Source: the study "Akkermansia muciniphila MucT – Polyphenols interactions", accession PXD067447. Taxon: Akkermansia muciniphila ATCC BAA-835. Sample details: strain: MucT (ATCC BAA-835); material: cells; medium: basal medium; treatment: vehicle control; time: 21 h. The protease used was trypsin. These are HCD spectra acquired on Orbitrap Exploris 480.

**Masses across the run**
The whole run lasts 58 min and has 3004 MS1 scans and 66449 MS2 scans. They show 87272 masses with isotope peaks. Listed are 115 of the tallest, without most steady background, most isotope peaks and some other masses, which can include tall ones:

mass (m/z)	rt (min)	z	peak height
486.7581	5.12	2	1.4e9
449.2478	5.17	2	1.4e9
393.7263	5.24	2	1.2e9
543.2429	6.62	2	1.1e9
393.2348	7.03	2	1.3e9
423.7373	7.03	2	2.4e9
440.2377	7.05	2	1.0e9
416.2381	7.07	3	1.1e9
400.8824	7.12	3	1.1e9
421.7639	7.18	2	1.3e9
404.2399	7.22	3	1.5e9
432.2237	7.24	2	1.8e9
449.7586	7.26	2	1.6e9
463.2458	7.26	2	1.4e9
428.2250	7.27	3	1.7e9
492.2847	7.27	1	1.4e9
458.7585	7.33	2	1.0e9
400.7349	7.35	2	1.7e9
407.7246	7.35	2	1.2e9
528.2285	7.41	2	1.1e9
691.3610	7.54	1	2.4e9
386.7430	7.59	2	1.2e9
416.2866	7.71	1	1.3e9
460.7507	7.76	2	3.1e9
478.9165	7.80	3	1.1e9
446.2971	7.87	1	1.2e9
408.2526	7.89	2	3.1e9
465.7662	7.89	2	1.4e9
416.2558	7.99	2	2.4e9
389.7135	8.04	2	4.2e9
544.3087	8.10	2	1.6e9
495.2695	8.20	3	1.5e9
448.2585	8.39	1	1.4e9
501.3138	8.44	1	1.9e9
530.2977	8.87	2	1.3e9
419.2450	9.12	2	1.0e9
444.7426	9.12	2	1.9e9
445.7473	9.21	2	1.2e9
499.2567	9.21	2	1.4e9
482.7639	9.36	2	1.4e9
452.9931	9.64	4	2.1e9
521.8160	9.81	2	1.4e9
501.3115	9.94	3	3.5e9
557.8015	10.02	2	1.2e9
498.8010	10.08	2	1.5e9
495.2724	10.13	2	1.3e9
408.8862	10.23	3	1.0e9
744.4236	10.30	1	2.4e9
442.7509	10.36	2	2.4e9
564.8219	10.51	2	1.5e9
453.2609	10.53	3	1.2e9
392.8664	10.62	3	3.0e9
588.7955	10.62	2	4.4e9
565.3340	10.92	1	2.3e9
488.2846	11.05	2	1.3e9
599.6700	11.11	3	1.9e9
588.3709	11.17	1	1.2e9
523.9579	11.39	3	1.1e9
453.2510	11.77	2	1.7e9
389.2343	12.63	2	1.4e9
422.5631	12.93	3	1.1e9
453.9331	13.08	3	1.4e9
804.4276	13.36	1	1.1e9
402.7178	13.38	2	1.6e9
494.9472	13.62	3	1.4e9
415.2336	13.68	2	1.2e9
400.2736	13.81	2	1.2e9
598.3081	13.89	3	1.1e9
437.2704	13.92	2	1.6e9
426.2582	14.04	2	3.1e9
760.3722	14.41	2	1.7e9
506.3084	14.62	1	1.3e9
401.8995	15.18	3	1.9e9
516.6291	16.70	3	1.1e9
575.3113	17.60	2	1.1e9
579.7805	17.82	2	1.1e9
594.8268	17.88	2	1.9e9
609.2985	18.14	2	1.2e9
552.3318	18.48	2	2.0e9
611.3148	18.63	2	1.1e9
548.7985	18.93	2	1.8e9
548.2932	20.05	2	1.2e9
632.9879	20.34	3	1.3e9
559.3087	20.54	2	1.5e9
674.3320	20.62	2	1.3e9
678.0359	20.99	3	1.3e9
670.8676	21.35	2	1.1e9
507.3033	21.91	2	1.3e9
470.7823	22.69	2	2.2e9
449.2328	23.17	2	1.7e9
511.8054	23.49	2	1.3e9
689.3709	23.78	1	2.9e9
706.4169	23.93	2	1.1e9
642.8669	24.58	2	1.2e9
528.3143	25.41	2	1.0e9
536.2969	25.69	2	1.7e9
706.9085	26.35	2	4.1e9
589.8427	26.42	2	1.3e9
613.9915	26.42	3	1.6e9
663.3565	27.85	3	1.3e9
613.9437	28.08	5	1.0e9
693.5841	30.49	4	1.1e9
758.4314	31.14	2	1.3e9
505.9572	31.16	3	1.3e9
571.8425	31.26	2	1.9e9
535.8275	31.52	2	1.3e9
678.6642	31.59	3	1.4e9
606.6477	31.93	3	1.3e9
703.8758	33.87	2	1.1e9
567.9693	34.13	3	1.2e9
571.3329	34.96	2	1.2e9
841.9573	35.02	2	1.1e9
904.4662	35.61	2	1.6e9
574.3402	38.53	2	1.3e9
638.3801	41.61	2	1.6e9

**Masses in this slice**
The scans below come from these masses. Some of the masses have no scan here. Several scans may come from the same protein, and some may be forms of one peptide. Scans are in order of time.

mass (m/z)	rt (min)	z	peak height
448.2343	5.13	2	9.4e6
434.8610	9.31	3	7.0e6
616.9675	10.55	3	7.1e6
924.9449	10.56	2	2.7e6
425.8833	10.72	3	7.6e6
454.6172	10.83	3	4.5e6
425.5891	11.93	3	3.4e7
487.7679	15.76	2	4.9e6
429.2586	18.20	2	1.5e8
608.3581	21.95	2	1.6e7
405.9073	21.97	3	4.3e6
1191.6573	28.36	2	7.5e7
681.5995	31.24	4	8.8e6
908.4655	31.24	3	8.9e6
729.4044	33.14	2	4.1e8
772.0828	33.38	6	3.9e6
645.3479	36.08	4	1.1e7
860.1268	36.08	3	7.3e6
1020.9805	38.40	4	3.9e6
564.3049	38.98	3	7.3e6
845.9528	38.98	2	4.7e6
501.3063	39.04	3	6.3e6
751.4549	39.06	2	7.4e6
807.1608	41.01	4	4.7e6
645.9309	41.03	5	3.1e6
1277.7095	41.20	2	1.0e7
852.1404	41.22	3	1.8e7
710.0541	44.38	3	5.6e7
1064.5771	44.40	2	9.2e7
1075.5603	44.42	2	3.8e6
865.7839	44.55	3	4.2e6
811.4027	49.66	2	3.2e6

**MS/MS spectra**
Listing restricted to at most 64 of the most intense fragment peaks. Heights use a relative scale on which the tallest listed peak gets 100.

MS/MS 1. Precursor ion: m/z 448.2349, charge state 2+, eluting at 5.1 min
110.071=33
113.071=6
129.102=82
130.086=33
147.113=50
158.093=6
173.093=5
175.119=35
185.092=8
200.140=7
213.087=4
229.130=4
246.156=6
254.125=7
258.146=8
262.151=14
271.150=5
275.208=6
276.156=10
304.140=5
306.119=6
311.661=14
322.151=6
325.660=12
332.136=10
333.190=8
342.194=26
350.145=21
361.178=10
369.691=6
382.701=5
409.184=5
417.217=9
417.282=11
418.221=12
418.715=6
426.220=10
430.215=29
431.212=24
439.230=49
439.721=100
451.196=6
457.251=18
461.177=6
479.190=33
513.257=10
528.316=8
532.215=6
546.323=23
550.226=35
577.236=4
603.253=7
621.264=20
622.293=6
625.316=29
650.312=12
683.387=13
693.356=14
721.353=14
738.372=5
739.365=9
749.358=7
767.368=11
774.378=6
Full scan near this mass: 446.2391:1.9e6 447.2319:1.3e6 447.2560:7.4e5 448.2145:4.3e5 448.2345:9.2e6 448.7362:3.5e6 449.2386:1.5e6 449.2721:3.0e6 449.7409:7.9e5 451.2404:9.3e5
Match: NRGNAHAR
Confidence: very strong
Fragment assignments: 175.119: y1 | 246.156: y2 | 625.316: y6 | 271.150: b2 | 513.257: b5 | 650.312: b6 | 325.660: b6^2+ | 721.353: b7 | 361.178: b7^2+ | 158.093: y1-NH3 | 229.130: y2-NH3 | 382.701: y7-NH3^2+ | 254.125: b2-NH3 | 693.356: a7 | 439.230: prec-H2O^2+ | 439.721: prec-NH3^2+ | 110.071: imm H

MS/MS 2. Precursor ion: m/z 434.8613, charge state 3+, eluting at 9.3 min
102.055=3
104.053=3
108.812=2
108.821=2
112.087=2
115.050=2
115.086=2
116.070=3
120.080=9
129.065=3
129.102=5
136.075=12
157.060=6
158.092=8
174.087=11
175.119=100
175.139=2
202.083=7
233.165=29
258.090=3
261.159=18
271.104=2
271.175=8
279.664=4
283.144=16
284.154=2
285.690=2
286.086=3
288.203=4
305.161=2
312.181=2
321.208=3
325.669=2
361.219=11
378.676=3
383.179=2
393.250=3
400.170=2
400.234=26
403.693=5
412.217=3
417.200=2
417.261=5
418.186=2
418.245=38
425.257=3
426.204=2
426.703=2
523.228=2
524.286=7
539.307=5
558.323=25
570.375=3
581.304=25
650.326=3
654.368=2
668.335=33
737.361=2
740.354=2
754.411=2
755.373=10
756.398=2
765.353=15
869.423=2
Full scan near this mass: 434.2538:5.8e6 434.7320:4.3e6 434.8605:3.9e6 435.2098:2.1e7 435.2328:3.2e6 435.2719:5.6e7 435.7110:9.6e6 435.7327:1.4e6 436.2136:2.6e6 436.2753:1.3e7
Match: unassigned
Seems to contain ions of: NSSGYSVR (2+), giving 175.119: y1 | 202.083: b2 | 361.219: y3 | 524.286: y4 | 581.304: y5 | 668.335: y6 | 755.373: y7

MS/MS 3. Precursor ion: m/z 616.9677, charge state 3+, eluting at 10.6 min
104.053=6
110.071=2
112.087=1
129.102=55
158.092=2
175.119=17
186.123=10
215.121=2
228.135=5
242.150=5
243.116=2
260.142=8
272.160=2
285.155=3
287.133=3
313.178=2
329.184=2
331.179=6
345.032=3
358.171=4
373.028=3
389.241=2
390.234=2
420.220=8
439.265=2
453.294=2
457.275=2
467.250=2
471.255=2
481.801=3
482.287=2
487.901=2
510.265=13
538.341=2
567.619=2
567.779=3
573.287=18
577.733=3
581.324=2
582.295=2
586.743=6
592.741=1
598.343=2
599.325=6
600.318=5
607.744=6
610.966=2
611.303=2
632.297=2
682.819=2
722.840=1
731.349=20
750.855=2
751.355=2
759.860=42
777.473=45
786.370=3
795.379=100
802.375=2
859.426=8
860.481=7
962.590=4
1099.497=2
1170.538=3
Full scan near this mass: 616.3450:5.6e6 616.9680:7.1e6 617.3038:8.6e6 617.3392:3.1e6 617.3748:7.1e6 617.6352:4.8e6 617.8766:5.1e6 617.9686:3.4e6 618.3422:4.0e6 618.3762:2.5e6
Match: MKAGPTEDSIARGDASSR
Confidence: very strong
Fragment assignments: 175.119: y1 | 420.220: y4 | 510.265: y10^2+ | 567.779: y11^2+ | 632.297: y12^2+ | 682.819: y13^2+ | 731.349: y14^2+ | 759.860: y15^2+ | 795.379: y16^2+ | 859.426: y17^2+ | 573.287: y17^3+ | 260.142: b2 | 331.179: b3 | 750.855: b15^2+ | 158.092: y1-NH3 | 802.375: y8-NH3 | 722.840: y14-NH3^2+ | 786.370: y16-H2O^2+ | 243.116: b2-NH3 | 610.966: prec-H2O^3+ | 104.053: imm M | 112.087: imm R-NH3 | 611.303: prec-H2O^3+ 13C | 751.355: b15^2+ 13C
Further peaks fit a co-eluting peptide: TGLGKPVVHAVR (2+), giving 272.160: b3 | 329.184: b4 | 457.275: b5 | 777.473: y7 | 962.590: y9

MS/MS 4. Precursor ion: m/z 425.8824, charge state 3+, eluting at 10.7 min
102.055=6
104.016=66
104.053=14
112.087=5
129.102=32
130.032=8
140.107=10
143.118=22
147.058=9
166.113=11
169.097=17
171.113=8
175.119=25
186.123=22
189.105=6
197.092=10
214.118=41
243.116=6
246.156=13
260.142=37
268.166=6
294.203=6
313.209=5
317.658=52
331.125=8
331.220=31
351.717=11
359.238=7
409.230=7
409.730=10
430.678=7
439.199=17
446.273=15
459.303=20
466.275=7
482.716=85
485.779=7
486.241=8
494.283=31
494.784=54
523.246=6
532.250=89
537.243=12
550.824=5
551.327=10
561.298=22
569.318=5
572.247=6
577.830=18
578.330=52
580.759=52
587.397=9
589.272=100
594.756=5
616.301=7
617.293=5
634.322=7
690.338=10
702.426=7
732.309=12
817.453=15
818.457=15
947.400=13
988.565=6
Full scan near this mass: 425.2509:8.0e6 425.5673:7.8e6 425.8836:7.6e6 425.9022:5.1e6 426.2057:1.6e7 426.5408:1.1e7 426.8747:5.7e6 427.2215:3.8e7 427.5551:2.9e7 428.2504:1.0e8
Match: MKAGPTEDSIAR
Confidence: strong
Fragment assignments: 175.119: y1 | 246.156: y2 | 359.238: y3 | 446.273: y4 | 561.298: y5 | 690.338: y6 | 260.142: b2 | 243.116: b2-NH3 | 102.055: imm E | 104.053: imm M | 112.087: imm R-NH3

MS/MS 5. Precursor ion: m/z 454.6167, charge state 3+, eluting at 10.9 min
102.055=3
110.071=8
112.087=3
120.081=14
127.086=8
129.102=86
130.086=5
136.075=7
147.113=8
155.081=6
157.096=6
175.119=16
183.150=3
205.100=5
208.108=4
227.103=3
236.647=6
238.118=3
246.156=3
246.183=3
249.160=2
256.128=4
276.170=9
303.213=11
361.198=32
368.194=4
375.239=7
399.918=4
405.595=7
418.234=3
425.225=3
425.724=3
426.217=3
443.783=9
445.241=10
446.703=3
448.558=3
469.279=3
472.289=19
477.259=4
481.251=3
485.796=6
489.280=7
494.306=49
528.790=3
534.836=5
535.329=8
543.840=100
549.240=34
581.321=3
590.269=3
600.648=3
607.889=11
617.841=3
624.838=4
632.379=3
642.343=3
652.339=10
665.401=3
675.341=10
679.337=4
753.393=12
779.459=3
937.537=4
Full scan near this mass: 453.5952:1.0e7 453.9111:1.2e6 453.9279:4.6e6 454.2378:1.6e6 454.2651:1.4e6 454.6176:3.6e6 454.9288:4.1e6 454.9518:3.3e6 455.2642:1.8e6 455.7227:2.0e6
Match: FKVTGTGKVLRR
Confidence: moderate
Fragment assignments: 175.119: y1 | 443.783: y8^2+ | 494.306: y9^2+ | 543.840: y10^2+ | 607.889: y11^2+ | 405.595: y11^3+ | 276.170: b2 | 375.239: b3 | 485.796: y9-NH3^2+ | 534.836: y10-H2O^2+ | 535.329: y10-NH3^2+ | 112.087: imm R-NH3 | 120.081: imm F

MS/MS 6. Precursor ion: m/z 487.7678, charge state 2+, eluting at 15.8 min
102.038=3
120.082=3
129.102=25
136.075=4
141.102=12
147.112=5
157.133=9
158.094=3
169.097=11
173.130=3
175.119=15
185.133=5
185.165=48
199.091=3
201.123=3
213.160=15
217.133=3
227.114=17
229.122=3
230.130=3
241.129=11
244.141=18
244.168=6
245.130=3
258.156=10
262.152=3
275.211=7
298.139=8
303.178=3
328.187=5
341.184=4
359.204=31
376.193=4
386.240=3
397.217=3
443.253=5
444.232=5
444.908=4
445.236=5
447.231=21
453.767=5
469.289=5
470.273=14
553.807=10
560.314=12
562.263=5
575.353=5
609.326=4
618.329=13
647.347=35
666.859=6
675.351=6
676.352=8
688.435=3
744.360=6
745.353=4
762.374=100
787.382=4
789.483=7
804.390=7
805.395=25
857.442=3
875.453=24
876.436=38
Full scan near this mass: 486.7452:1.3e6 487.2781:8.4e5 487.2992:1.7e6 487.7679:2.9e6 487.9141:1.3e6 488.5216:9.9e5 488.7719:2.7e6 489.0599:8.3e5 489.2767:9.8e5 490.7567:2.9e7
Match: VLDSLANSR
Confidence: very strong
Fragment assignments: 175.119: y1 | 262.152: y2 | 376.193: y3 | 447.231: y4 | 560.314: y5 | 647.347: y6 | 762.374: y7 | 875.453: y8 | 213.160: b2 | 328.187: b3 | 158.094: y1-NH3 | 244.141: y2-H2O | 744.360: y7-H2O | 745.353: y7-NH3 | 857.442: y8-H2O | 185.165: a2 | 173.130: int. SL-CO | 201.123: int. SL

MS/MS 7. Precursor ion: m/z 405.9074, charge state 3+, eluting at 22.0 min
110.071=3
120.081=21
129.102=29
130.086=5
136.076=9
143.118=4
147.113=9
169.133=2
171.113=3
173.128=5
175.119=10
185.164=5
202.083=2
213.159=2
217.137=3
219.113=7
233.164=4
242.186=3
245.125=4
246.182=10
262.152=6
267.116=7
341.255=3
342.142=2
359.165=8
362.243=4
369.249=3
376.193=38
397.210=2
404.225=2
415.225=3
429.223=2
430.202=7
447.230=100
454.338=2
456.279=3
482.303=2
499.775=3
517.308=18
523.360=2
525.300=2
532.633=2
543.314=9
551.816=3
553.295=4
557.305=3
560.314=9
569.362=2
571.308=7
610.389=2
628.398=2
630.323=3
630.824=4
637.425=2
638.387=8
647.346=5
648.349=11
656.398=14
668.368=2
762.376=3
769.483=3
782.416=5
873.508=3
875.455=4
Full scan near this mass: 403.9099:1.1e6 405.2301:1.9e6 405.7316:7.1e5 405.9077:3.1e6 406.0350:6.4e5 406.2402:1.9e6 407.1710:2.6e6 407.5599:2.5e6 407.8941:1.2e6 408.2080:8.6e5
Compared with scan 6, the neutral mass is about 241.18 Da heavier. Shared peaks include scan 6's y1, y2, y3, y4, y5, y6, y7 and y8. Shifted by that mass: scan 6's b2 to 454.338 (b4 here), b3 to 569.362 (b5 here).
Match: IKVLDSLANSR
Confidence: very strong
Fragment assignments: 175.119: y1 | 262.152: y2 | 376.193: y3 | 447.230: y4 | 560.314: y5 | 647.346: y6 | 762.376: y7 | 875.455: y8 | 551.816: y10^2+ | 242.186: b2 | 341.255: b3 | 454.338: b4 | 569.362: b5 | 656.398: b6 | 769.483: b7 | 245.125: y2-NH3 | 359.165: y3-NH3 | 429.223: y4-H2O | 430.202: y4-NH3 | 630.323: y6-NH3 | 638.387: b6-H2O | 628.398: a6 | 185.164: int. VL-CO | 202.083: int. NS | 213.159: int. VL | 456.279: int. KVLD

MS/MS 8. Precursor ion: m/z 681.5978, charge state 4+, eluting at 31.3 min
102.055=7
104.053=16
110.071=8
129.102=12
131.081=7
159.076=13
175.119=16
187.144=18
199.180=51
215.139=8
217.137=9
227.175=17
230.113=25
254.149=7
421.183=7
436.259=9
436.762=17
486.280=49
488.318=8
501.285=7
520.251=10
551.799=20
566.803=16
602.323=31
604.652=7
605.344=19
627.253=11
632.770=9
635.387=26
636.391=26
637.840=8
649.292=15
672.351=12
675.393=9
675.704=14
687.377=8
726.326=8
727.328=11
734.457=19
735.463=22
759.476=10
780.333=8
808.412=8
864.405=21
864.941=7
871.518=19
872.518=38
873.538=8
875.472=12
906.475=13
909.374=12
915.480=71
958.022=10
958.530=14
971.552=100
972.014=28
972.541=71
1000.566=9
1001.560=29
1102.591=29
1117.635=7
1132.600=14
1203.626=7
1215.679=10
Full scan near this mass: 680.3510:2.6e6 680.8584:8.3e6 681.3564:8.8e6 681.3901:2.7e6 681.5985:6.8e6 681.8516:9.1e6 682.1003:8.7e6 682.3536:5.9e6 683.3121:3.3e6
Match: LLPDHAVEMETNGTIMPDTELLKR
Confidence: strong
Fragment assignments: 175.119: y1 | 759.476: y6 | 971.552: y8 | 486.280: y8^2+ | 1102.591: y9 | 551.799: y9^2+ | 1215.679: y10 | 687.377: y12^2+ | 227.175: b2 | 875.472: b8 | 199.180: a2 | 421.183: int. PDHA | 520.251: int. PDHAV | 649.292: int. PDHAVE | 102.055: imm E | 104.053: imm M | 110.071: imm H
Further peaks fit a co-eluting peptide: SAAMEHVFSIIR (2+), giving 159.076: b2 | 230.113: b3 | 488.318: y4 | 627.253: b6 | 635.387: y5 | 726.326: b7 | 734.457: y6 | 871.518: y7

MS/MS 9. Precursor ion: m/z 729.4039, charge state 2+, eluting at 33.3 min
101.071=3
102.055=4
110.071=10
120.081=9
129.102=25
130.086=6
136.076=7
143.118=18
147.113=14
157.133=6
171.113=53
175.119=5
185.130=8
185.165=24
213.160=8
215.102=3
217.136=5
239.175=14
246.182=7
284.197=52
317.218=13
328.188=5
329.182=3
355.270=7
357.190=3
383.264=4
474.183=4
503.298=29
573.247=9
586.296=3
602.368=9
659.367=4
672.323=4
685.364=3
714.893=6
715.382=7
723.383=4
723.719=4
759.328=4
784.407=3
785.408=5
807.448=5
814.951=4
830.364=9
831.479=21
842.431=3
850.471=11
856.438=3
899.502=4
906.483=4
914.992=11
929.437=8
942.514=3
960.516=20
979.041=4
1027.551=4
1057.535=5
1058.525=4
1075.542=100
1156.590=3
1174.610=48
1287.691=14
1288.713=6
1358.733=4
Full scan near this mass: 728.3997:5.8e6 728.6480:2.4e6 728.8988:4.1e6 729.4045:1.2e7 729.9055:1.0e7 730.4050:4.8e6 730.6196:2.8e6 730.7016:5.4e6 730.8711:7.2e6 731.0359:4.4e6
Match: VALVDETQVWAVK
Confidence: very strong
Fragment assignments: 147.113: y1 | 246.182: y2 | 317.218: y3 | 503.298: y4 | 602.368: y5 | 831.479: y7 | 960.516: y8 | 1075.542: y9 | 1174.610: y10 | 1287.691: y11 | 1358.733: y12 | 171.113: b2 | 284.197: b3 | 383.264: b4 | 856.438: b8 | 129.102: y1-H2O | 130.086: y1-NH3 | 1057.535: y9-H2O | 1058.525: y9-NH3 | 1156.590: y10-H2O | 143.118: a2 | 355.270: a4 | 157.133: int. AL-CO | 185.130: int. AL | 185.165: int. LV-CO | 213.160: int. LV | 215.102: int. VD | 328.188: int. LVD | 329.182: int. TQV | 357.190: int. VWA | 474.183: int. DETQ | 101.071: imm Q | 102.055: imm E

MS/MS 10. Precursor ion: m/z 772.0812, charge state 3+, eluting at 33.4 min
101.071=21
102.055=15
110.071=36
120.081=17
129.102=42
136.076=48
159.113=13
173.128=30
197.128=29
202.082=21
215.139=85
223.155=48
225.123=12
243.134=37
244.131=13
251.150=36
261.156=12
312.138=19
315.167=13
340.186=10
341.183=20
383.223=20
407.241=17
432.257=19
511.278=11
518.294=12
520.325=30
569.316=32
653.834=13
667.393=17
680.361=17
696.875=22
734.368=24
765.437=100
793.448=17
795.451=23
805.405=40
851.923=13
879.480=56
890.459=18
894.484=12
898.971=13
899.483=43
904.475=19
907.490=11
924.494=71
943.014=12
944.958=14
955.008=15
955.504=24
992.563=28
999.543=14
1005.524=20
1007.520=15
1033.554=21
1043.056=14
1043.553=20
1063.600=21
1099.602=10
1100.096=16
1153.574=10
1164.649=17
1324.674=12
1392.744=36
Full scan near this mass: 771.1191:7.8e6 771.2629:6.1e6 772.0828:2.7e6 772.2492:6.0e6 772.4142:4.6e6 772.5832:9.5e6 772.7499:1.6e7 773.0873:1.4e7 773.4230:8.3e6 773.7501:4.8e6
Match: SASAVTTTGNGVVLTKAVNAGPEK(+42.01)
Confidence: very weak
Not ruled out: TLSAQMPVNELLKRMEALNR (very weak)
Fragment assignments (top candidate): 955.504: y9 | 899.483: y18^2+ | 999.543: y20^2+ | 102.055: imm E

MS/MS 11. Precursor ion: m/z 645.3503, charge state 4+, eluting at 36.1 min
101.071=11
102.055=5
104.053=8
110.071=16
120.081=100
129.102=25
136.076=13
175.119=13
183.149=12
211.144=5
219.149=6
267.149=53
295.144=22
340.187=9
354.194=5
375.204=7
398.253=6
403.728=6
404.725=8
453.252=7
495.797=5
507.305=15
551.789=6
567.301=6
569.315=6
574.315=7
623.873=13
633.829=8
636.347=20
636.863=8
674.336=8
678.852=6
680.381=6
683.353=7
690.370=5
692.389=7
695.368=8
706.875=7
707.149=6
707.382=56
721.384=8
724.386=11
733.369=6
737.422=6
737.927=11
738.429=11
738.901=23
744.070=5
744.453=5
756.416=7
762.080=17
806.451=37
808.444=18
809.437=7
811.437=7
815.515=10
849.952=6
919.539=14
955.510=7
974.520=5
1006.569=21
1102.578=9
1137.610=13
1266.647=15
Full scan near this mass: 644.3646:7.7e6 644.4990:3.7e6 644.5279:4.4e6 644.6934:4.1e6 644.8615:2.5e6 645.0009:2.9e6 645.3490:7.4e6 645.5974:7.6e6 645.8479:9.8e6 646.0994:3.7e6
Match: FFLQRPGQQPIEMSLVAEGFKR
Confidence: strong
Fragment assignments: 175.119: y1 | 507.305: y4 | 636.347: y5 | 707.382: y6 | 354.194: y6^2+ | 806.451: y7 | 403.728: y7^2+ | 919.539: y8 | 1006.569: y9 | 1137.610: y10 | 569.315: y10^2+ | 1266.647: y11 | 633.829: y11^2+ | 690.370: y12^2+ | 738.901: y13^2+ | 724.386: y19^3+ | 762.080: y20^3+ | 295.144: b2 | 692.389: b5 | 974.520: b8 | 1102.578: b9 | 551.789: b9^2+ | 721.384: b12^2+ | 267.149: a2 | 183.149: int. PI-CO | 211.144: int. PI | 340.187: int. PIE | 398.253: int. LQR | 101.071: imm Q | 102.055: imm E | 104.053: imm M | 120.081: imm F

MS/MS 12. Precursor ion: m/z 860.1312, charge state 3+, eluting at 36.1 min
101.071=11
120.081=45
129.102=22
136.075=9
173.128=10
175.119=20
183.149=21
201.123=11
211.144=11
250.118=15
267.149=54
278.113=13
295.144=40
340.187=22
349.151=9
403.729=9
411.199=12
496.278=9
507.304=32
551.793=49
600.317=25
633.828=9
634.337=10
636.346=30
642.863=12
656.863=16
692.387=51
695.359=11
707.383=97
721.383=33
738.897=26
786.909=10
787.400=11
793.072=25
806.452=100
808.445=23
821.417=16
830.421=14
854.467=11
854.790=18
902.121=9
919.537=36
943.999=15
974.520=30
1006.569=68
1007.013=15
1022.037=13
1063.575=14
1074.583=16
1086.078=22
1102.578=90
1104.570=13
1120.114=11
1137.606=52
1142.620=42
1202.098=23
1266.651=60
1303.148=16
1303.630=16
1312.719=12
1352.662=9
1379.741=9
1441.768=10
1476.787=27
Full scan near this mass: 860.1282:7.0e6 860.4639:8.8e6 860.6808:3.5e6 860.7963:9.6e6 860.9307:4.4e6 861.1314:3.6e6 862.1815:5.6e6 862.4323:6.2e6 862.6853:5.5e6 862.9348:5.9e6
The same neutral mass as scan 11, at another charge and at about the same time. Shared peaks include scan 11's y7, y7^2+, y8, y9, y10, y11, y11^2+ and y13^2+.
Match: FFLQRPGQQPIEMSLVAEGFKR
Confidence: strong
Fragment assignments: 175.119: y1 | 507.304: y4 | 636.346: y5 | 707.383: y6 | 806.452: y7 | 403.729: y7^2+ | 919.537: y8 | 1006.569: y9 | 1137.606: y10 | 1266.651: y11 | 633.828: y11^2+ | 1379.741: y12 | 1476.787: y13 | 738.897: y13^2+ | 943.999: y17^2+ | 1022.037: y18^2+ | 1086.078: y19^2+ | 1142.620: y20^2+ | 295.144: b2 | 692.387: b5 | 974.520: b8 | 1102.578: b9 | 551.793: b9^2+ | 600.317: b10^2+ | 1312.719: b11 | 656.863: b11^2+ | 1441.768: b12 | 721.383: b12^2+ | 786.909: b13^2+ | 830.421: b14^2+ | 821.417: b14-H2O^2+ | 267.149: a2 | 1074.583: a9 | 173.128: int. SL-CO | 183.149: int. PI-CO | 201.123: int. SL | 211.144: int. PI | 340.187: int. PIE | 411.199: int. PGQQ | 101.071: imm Q | 120.081: imm F

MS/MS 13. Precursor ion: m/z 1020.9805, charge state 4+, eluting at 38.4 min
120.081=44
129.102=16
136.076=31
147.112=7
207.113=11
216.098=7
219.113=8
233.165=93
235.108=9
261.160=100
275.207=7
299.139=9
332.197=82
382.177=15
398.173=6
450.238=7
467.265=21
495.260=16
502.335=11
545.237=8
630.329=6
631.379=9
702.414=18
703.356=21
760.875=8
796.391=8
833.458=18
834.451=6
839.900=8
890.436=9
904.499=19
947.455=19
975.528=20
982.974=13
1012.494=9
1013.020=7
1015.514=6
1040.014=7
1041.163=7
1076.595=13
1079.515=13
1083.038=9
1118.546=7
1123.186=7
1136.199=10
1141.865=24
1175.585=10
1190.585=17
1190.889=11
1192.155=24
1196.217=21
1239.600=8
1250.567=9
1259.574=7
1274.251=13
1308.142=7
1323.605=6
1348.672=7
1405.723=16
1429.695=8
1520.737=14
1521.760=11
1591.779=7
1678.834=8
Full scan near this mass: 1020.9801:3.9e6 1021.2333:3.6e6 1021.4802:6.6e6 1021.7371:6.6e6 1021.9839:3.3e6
Match: IFAYYGMDYVDQHELASLANTSADGGTNTAAMAENLKK
Confidence: very strong
Fragment assignments: 147.112: y1 | 275.207: y2 | 502.335: y4 | 631.379: y5 | 702.414: y6 | 833.458: y7 | 904.499: y8 | 975.528: y9 | 1076.595: y10 | 1348.672: y13 | 450.238: y13^3+ | 1405.723: y14 | 703.356: y14^2+ | 1520.737: y15 | 760.875: y15^2+ | 1591.779: y16 | 796.391: y16^2+ | 1678.834: y17 | 839.900: y17^2+ | 890.436: y18^2+ | 947.455: y19^2+ | 982.974: y20^2+ | 1083.038: y22^2+ | 1118.546: y23^2+ | 1239.600: y25^2+ | 1308.142: y26^2+ | 1429.695: y28^2+ | 1141.865: y33^3+ | 1196.217: y34^3+ | 1250.567: y35^3+ | 1274.251: y36^3+ | 261.160: b2 | 332.197: b3 | 495.260: b4 | 129.102: y1-H2O | 233.165: a2 | 467.265: a4 | 207.113: int. AY-CO | 216.098: int. NT | 219.113: int. FA | 235.108: int. AY | 382.177: int. FAY | 398.173: int. AYY | 545.237: int. FAYY | 120.081: imm F | 136.076: imm Y

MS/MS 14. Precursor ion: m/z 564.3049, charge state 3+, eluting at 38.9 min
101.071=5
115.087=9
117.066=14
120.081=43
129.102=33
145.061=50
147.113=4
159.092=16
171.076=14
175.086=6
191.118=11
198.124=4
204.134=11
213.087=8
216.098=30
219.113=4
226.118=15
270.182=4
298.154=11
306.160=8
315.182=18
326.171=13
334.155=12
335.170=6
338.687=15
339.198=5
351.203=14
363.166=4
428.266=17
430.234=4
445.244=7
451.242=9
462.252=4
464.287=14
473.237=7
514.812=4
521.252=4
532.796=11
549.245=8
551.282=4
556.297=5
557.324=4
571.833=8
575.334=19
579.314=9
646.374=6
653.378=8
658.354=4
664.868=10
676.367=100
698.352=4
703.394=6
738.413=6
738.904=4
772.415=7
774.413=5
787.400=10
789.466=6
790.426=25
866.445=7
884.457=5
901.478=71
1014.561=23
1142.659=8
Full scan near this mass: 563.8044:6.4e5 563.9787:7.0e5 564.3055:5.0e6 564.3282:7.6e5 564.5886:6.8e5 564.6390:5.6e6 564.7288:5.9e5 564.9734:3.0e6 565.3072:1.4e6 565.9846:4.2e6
Match: SGAFWKLPQPDLFGK
Confidence: very strong
Fragment assignments: 147.113: y1 | 204.134: y2 | 351.203: y3 | 464.287: y4 | 579.314: y5 | 676.367: y6 | 338.687: y6^2+ | 901.478: y8 | 451.242: y8^2+ | 1014.561: y9 | 1142.659: y10 | 571.833: y10^2+ | 664.868: y11^2+ | 738.413: y12^2+ | 145.061: b2 | 216.098: b3 | 363.166: b4 | 549.245: b5 | 790.426: b7 | 129.102: y1-H2O | 658.354: y6-H2O | 787.400: y7-NH3 | 884.457: y8-NH3 | 772.415: b7-H2O | 117.066: a2 | 335.170: a4 | 521.252: a5 | 191.118: int. AF-CO | 198.124: int. PQ-CO | 213.087: int. PD | 219.113: int. AF | 226.118: int. PQ | 306.160: int. FW-CO | 315.182: int. WK | 326.171: int. PDL | 334.155: int. FW | 428.266: int. WKL | 462.252: int. FWK | 473.237: int. PDLF | 551.282: int. PQPDL | 575.334: int. FWKL | 698.352: int. PQPDLF | 101.071: imm Q | 120.081: imm F | 159.092: imm W

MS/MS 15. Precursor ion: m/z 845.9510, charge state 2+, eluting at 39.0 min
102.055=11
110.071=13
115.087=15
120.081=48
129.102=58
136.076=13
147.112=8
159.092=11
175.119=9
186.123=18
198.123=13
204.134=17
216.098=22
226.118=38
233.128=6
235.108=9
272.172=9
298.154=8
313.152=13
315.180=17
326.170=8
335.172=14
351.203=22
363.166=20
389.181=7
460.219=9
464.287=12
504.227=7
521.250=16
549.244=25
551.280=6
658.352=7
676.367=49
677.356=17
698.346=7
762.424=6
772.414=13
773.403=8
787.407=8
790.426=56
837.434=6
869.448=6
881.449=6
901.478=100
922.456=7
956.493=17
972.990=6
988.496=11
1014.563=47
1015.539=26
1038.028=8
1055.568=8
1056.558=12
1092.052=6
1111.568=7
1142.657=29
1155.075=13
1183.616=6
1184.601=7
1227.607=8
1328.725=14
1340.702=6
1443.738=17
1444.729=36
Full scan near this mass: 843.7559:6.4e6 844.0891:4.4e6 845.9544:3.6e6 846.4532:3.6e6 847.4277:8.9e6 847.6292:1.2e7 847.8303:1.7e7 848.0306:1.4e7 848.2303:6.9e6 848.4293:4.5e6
Same neutral mass as scan 14, in a different charge state and at about the same time. The peaks in common include that scan's y1, y2, y3, y4, y6, y8, y9 and y10.
Match: SGAFWKLPQPDLFGK
Confidence: very strong
Fragment assignments: 147.112: y1 | 204.134: y2 | 351.203: y3 | 464.287: y4 | 676.367: y6 | 901.478: y8 | 1014.563: y9 | 1142.657: y10 | 1328.725: y11 | 216.098: b3 | 363.166: b4 | 549.244: b5 | 790.426: b7 | 1015.539: b9 | 1227.607: b11 | 1340.702: b12 | 129.102: y1-H2O | 186.123: y2-H2O | 658.352: y6-H2O | 772.414: b7-H2O | 773.403: b7-NH3 | 335.172: a4 | 521.250: a5 | 837.434: prec-NH3^2+ | 198.123: int. PQ-CO | 226.118: int. PQ | 315.180: int. WK | 326.170: int. PDL | 551.280: int. PQPDL | 698.346: int. PQPDLF | 120.081: imm F | 159.092: imm W

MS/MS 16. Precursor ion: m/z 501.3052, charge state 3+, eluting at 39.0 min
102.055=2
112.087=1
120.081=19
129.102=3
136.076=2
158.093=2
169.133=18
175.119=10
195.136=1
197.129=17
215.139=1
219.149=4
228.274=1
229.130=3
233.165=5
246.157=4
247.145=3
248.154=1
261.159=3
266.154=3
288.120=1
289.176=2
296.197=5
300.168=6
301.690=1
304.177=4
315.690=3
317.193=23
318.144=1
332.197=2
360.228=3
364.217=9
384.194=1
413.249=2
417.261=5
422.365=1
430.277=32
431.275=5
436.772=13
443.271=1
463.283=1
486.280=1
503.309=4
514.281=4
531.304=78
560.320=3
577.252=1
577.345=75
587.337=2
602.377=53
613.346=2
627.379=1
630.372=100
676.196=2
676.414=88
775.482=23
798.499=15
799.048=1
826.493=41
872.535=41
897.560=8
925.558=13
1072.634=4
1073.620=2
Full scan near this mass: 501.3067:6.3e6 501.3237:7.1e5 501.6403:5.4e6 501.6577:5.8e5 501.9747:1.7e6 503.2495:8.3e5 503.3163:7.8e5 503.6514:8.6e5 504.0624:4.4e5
Match: RFLNVPVVFLAAR
Confidence: very strong
Fragment assignments: 175.119: y1 | 246.157: y2 | 317.193: y3 | 430.277: y4 | 577.345: y5 | 289.176: y5^2+ | 676.414: y6 | 775.482: y7 | 872.535: y8 | 436.772: y8^2+ | 304.177: b2 | 417.261: b3 | 531.304: b4 | 266.154: b4^2+ | 630.372: b5 | 315.690: b5^2+ | 364.217: b6^2+ | 826.493: b7 | 925.558: b8 | 463.283: b8^2+ | 1072.634: b9 | 158.093: y1-NH3 | 229.130: y2-NH3 | 300.168: y3-NH3 | 413.249: y4-NH3 | 560.320: y5-NH3 | 514.281: b4-NH3 | 613.346: b5-NH3 | 503.309: a4 | 602.377: a5 | 798.499: a7 | 169.133: int. VP-CO | 197.129: int. VP | 219.149: int. VF-CO | 233.165: int. FL-CO | 247.145: int. VF | 261.159: int. FL | 296.197: int. VPV | 332.197: int. FLA | 360.228: int. VFL | 112.087: imm R-NH3 | 120.081: imm F

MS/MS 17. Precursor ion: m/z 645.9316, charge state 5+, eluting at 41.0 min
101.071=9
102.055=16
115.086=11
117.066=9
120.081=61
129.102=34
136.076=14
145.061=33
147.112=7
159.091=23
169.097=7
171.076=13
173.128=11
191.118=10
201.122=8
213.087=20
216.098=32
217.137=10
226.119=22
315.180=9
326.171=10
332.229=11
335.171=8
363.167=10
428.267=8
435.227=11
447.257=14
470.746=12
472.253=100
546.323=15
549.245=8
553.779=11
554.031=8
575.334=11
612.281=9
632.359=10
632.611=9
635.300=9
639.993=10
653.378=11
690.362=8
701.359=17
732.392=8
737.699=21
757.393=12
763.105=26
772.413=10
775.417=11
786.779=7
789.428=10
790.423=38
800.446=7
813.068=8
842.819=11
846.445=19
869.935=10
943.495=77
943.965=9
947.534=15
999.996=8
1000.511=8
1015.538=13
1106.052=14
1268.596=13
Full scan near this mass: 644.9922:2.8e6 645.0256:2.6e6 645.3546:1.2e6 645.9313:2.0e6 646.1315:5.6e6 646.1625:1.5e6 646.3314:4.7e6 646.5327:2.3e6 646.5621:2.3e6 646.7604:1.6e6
Compared with scan 14, the neutral mass is about 1534.73 Da heavier. Recurring here: that scan's b2, b3, b4, b5, b7 and y1. Moved by the same mass, divided by the ion's charge: that scan's y6^2+ to 1106.052 (y20^2+ here).
Match: SGAFWKLPQPDLFGKYFNGEPGGWVDKGK
Confidence: very strong
Fragment assignments: 147.112: y1 | 332.229: y3 | 447.257: y4 | 546.323: y5 | 789.428: y7 | 846.445: y8 | 943.495: y9 | 472.253: y9^2+ | 869.935: y16^2+ | 999.996: y18^2+ | 1106.052: y20^2+ | 737.699: y20^3+ | 145.061: b2 | 216.098: b3 | 363.167: b4 | 549.245: b5 | 790.423: b7 | 1015.538: b9 | 813.068: b22^3+ | 129.102: y1-H2O | 772.413: b7-H2O | 117.066: a2 | 335.171: a4 | 213.087: int. PD | 226.119: int. PQ | 315.180: int. WK | 326.171: int. PDL | 428.267: int. WKL | 575.334: int. FWKL | 612.281: int. PGGWVD | 101.071: imm Q | 102.055: imm E | 120.081: imm F | 136.076: imm Y | 159.091: imm W

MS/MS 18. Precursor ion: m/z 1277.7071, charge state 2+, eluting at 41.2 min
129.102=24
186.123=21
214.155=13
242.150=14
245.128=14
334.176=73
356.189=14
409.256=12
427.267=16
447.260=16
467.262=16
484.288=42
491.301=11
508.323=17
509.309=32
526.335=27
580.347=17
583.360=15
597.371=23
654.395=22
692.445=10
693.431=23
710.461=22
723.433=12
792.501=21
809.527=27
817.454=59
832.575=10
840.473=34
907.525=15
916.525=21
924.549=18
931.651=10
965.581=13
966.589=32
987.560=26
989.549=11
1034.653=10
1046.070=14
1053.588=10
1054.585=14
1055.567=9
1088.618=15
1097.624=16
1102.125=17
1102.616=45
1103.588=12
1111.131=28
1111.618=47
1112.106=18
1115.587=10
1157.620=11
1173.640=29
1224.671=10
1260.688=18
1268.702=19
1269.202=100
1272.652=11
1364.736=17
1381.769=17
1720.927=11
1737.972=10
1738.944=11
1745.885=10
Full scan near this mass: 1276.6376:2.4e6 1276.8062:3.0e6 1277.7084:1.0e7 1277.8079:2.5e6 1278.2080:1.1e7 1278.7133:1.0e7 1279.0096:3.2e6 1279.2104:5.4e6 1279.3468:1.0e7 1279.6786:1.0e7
Match: QLGKVALVDETQVWAVKQNLPFA
Confidence: very strong
Fragment assignments: 334.176: y3 | 447.260: y4 | 817.454: y7 | 916.525: y8 | 987.560: y9 | 1173.640: y10 | 1745.885: y15 | 242.150: b2 | 427.267: b4 | 526.335: b5 | 597.371: b6 | 710.461: b7 | 809.527: b8 | 924.549: b9 | 1053.588: b10 | 1381.769: b13 | 1054.585: b19^2+ | 1111.131: b20^2+ | 1055.567: y19-H2O^2+ | 409.256: b4-H2O | 508.323: b5-H2O | 509.309: b5-NH3 | 580.347: b6-NH3 | 692.445: b7-H2O | 693.431: b7-NH3 | 792.501: b8-NH3 | 907.525: b9-NH3 | 1364.736: b13-NH3 | 1720.927: b16-NH3 | 1046.070: b19-NH3^2+ | 1102.125: b20-H2O^2+ | 1102.616: b20-NH3^2+ | 1224.671: b22-NH3^2+ | 214.155: a2 | 1268.702: prec-H2O^2+ | 1269.202: prec-NH3^2+ | 186.123: int. GK | 245.128: int. PF | 484.288: int. KQNL

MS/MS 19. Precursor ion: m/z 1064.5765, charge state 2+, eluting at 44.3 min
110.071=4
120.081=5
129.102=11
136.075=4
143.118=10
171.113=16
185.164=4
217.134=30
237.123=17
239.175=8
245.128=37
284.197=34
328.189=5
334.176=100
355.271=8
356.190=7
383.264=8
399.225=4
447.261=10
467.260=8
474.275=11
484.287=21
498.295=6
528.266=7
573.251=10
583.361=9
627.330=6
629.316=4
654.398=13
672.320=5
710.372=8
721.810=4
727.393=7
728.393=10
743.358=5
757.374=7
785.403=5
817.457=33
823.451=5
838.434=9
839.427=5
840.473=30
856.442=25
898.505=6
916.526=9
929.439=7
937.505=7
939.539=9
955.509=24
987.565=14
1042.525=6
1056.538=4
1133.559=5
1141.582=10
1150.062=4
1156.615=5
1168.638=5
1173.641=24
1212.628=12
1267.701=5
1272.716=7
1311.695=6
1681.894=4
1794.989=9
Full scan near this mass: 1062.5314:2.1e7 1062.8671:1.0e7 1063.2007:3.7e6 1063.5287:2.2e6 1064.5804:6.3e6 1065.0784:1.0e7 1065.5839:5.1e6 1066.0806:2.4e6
Against scan 18, this peptide measures about 426.26 Da lighter. Shared peaks include scan 18's y3, y4, y7, y8, y9 and y10. Moved by the same mass: that scan's b6 to 171.113 (b2 here), b7 to 284.197 (b3 here), b8 to 383.264 (b4 here), b9 to 498.295 (b5 here), b10 to 627.330 (b6 here).
Match: VALVDETQVWAVKQNLPFA
Confidence: very strong
Fragment assignments: 237.123: y2 | 334.176: y3 | 447.261: y4 | 817.457: y7 | 916.526: y8 | 987.565: y9 | 1173.641: y10 | 1272.716: y11 | 171.113: b2 | 284.197: b3 | 383.264: b4 | 498.295: b5 | 627.330: b6 | 856.442: b8 | 955.509: b9 | 1141.582: b10 | 1212.628: b11 | 1311.695: b12 | 1681.894: b15 | 1794.989: b16 | 1156.615: y10-NH3 | 710.372: b7-H2O | 838.434: b8-H2O | 937.505: b9-H2O | 143.118: a2 | 355.271: a4 | 217.134: int. PF-CO | 245.128: int. PF | 328.189: int. LVD | 356.190: int. QNL | 399.225: int. ALVD | 484.287: int. KQNL | 120.081: imm F

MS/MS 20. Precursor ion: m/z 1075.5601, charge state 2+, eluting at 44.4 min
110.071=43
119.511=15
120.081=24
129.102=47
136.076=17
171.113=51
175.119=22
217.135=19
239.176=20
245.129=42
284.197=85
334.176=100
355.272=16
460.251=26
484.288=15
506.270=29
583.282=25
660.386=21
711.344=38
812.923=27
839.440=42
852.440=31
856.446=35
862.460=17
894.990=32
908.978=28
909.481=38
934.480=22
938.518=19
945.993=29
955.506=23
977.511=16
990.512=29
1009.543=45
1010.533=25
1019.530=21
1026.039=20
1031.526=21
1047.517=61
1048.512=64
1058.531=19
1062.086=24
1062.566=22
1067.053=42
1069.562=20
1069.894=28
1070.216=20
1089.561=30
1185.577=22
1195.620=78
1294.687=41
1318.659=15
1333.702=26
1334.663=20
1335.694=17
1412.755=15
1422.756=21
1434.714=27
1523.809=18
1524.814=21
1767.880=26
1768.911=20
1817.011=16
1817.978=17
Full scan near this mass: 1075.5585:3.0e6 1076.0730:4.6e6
Match: no peptide assigned

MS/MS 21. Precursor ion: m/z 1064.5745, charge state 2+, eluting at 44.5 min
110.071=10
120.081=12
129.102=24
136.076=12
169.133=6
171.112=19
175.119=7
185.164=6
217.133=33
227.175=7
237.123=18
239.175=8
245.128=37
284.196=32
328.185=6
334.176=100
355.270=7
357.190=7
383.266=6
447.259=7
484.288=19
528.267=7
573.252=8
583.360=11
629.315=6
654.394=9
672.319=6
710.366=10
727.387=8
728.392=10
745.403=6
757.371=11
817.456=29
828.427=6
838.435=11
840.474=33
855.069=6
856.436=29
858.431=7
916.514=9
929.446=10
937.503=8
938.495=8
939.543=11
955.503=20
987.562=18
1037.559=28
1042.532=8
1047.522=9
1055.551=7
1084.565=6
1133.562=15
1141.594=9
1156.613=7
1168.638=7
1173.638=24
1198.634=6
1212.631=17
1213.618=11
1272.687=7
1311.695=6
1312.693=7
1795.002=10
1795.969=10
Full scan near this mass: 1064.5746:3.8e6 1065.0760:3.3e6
Same precursor as scan 19 and at about the same time. Shared peaks include scan 19's b16, y2, y3, y4, y7, y8, y9 and y10.
Match: VALVDETQVWAVKQNLPFA
Confidence: very strong
Fragment assignments: 237.123: y2 | 334.176: y3 | 447.259: y4 | 817.456: y7 | 916.514: y8 | 987.562: y9 | 1173.638: y10 | 1272.687: y11 | 171.112: b2 | 284.196: b3 | 383.266: b4 | 728.392: b7 | 856.436: b8 | 955.503: b9 | 1141.594: b10 | 1212.631: b11 | 1311.695: b12 | 1795.002: b16 | 1156.613: y10-NH3 | 710.366: b7-H2O | 838.435: b8-H2O | 937.503: b9-H2O | 938.495: b9-NH3 | 355.270: a4 | 1055.551: prec-H2O^2+ | 217.133: int. PF-CO | 245.128: int. PF | 328.185: int. LVD | 357.190: int. VWA | 484.288: int. KQNL | 120.081: imm F | 1312.693: b12 13C

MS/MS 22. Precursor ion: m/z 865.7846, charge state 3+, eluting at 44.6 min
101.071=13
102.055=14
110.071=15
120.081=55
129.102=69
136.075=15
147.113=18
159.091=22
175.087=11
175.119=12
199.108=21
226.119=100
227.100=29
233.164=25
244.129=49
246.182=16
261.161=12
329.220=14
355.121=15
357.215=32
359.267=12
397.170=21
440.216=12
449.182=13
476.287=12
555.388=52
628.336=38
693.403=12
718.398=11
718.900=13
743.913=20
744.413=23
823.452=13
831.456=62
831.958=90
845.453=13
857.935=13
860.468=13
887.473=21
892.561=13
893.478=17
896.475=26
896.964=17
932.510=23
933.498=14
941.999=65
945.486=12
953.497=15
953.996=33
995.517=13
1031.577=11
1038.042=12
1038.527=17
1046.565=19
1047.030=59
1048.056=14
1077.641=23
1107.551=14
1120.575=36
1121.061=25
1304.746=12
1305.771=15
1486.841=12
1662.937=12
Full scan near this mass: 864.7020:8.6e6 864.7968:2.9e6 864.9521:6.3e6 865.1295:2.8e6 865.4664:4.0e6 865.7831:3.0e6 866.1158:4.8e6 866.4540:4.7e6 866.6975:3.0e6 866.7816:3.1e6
Match: GSVLFWDEPEMNLNASHLPVLVK
Confidence: very strong
Fragment assignments: 147.113: y1 | 246.182: y2 | 359.267: y3 | 555.388: y5 | 892.561: y8 | 1077.641: y10 | 718.398: y13^2+ | 831.456: y15^2+ | 953.497: y17^2+ | 244.129: b3 | 357.215: b4 | 129.102: y1-H2O | 887.473: y16-NH3^2+ | 226.119: b3-H2O | 329.220: a4 | 449.182: int. FWD | 102.055: imm E | 110.071: imm H | 120.081: imm F | 159.091: imm W | 718.900: y13^2+ 13C | 831.958: y15^2+ 13C | 953.996: y17^2+ 13C

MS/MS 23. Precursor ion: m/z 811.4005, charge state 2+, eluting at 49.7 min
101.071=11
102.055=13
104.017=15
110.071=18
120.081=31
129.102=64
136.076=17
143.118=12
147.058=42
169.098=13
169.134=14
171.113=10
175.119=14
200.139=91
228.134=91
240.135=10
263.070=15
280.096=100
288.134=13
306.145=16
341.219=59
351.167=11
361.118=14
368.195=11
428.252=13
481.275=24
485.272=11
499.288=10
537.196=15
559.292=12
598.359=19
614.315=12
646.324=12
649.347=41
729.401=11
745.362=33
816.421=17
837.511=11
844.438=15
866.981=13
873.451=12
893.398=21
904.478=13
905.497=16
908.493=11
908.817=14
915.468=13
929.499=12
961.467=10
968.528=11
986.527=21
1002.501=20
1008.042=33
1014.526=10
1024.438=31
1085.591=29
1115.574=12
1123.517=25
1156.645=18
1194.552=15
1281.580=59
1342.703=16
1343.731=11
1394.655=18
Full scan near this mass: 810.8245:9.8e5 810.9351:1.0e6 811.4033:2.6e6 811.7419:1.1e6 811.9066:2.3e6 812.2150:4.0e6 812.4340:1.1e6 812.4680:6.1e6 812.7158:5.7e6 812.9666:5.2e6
Match: unassigned

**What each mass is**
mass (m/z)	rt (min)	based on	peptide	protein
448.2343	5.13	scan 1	NRGNAHAR	Putative ATP-binding protein (B2UMY3)
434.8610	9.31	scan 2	unlabelled	-
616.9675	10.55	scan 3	MKAGPTEDSIARGDASSR	Peptidase C39-like domain-containing protein (B2UPZ2)
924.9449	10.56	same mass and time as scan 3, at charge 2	MKAGPTEDSIARGDASSR	Peptidase C39-like domain-containing protein (B2UPZ2)
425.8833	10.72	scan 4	MKAGPTEDSIAR	Peptidase C39-like domain-containing protein (B2UPZ2)
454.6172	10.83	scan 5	FKVTGTGKVLRR (uncertain)	rpmI, if the peptide is right
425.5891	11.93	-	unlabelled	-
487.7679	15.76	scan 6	VLDSLANSR	Peptidase C39-like domain-containing protein (B2UPZ2)
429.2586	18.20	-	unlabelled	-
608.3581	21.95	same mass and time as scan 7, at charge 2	IKVLDSLANSR	Peptidase C39-like domain-containing protein (B2UPZ2)
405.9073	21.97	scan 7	IKVLDSLANSR	Peptidase C39-like domain-containing protein (B2UPZ2)
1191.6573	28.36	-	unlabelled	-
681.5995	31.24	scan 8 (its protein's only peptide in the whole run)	LLPDHAVEMETNGTIMPDTELLKR	queE (rests on one peptide)
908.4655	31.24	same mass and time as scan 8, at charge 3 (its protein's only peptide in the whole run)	LLPDHAVEMETNGTIMPDTELLKR	queE (rests on one peptide)
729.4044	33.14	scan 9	VALVDETQVWAVK	rpmI
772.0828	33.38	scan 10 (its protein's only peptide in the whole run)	SASAVTTTGNGVVLTKAVNAGPEK(+42.01) (only a guess)	VWFA domain-containing protein (A0A6N2SGZ8), if the peptide is right (rests on one peptide)
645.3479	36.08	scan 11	FFLQRPGQQPIEMSLVAEGFKR	Putative ATP-binding protein (B2UMY3)
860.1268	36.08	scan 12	FFLQRPGQQPIEMSLVAEGFKR	Putative ATP-binding protein (B2UMY3)
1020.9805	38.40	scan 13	IFAYYGMDYVDQHELASLANTSADGGTNTAAMAENLKK	Peptidase C39-like domain-containing protein (B2UPZ2)
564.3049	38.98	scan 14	SGAFWKLPQPDLFGK	Peptidase C39-like domain-containing protein (B2UPZ2)
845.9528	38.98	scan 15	SGAFWKLPQPDLFGK	Peptidase C39-like domain-containing protein (B2UPZ2)
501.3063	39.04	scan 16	RFLNVPVVFLAAR	Putative ATP-binding protein (B2UMY3)
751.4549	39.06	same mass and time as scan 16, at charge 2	RFLNVPVVFLAAR	Putative ATP-binding protein (B2UMY3)
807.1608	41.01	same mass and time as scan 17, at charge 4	SGAFWKLPQPDLFGKYFNGEPGGWVDKGK	Peptidase C39-like domain-containing protein (B2UPZ2)
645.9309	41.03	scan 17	SGAFWKLPQPDLFGKYFNGEPGGWVDKGK	Peptidase C39-like domain-containing protein (B2UPZ2)
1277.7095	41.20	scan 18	QLGKVALVDETQVWAVKQNLPFA	rpmI
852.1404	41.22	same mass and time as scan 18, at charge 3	QLGKVALVDETQVWAVKQNLPFA	rpmI
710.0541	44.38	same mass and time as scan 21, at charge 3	VALVDETQVWAVKQNLPFA	rpmI
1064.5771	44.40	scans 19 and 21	VALVDETQVWAVKQNLPFA	rpmI
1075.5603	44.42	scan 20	unlabelled	-
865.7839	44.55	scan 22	GSVLFWDEPEMNLNASHLPVLVK	Putative ATP-binding protein (B2UMY3)
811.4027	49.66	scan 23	unlabelled	-

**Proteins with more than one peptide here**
- Scans 1, 11, 12, 16 and 22: 4 peptides of Putative ATP-binding protein (Amuc_0350, B2UMY3). These scans cover residues 88-95, 133-145, 211-232 and 248-270 of its 358 residues.
- Scans 3, 4, 6, 7, 13, 14, 15 and 17: 7 peptides of Peptidase C39-like domain-containing protein (Amuc_0690, B2UPZ2). These scans cover residues 32-60, 175-192, 233-270 and 279-289 of its 426 residues.
- Scans 9, 18, 19 and 21: 3 peptides of Large ribosomal subunit protein bL35 (rpmI, B2ULJ0). These scans cover residues 47-69 of its 69 residues. Scan 5 may belong here too.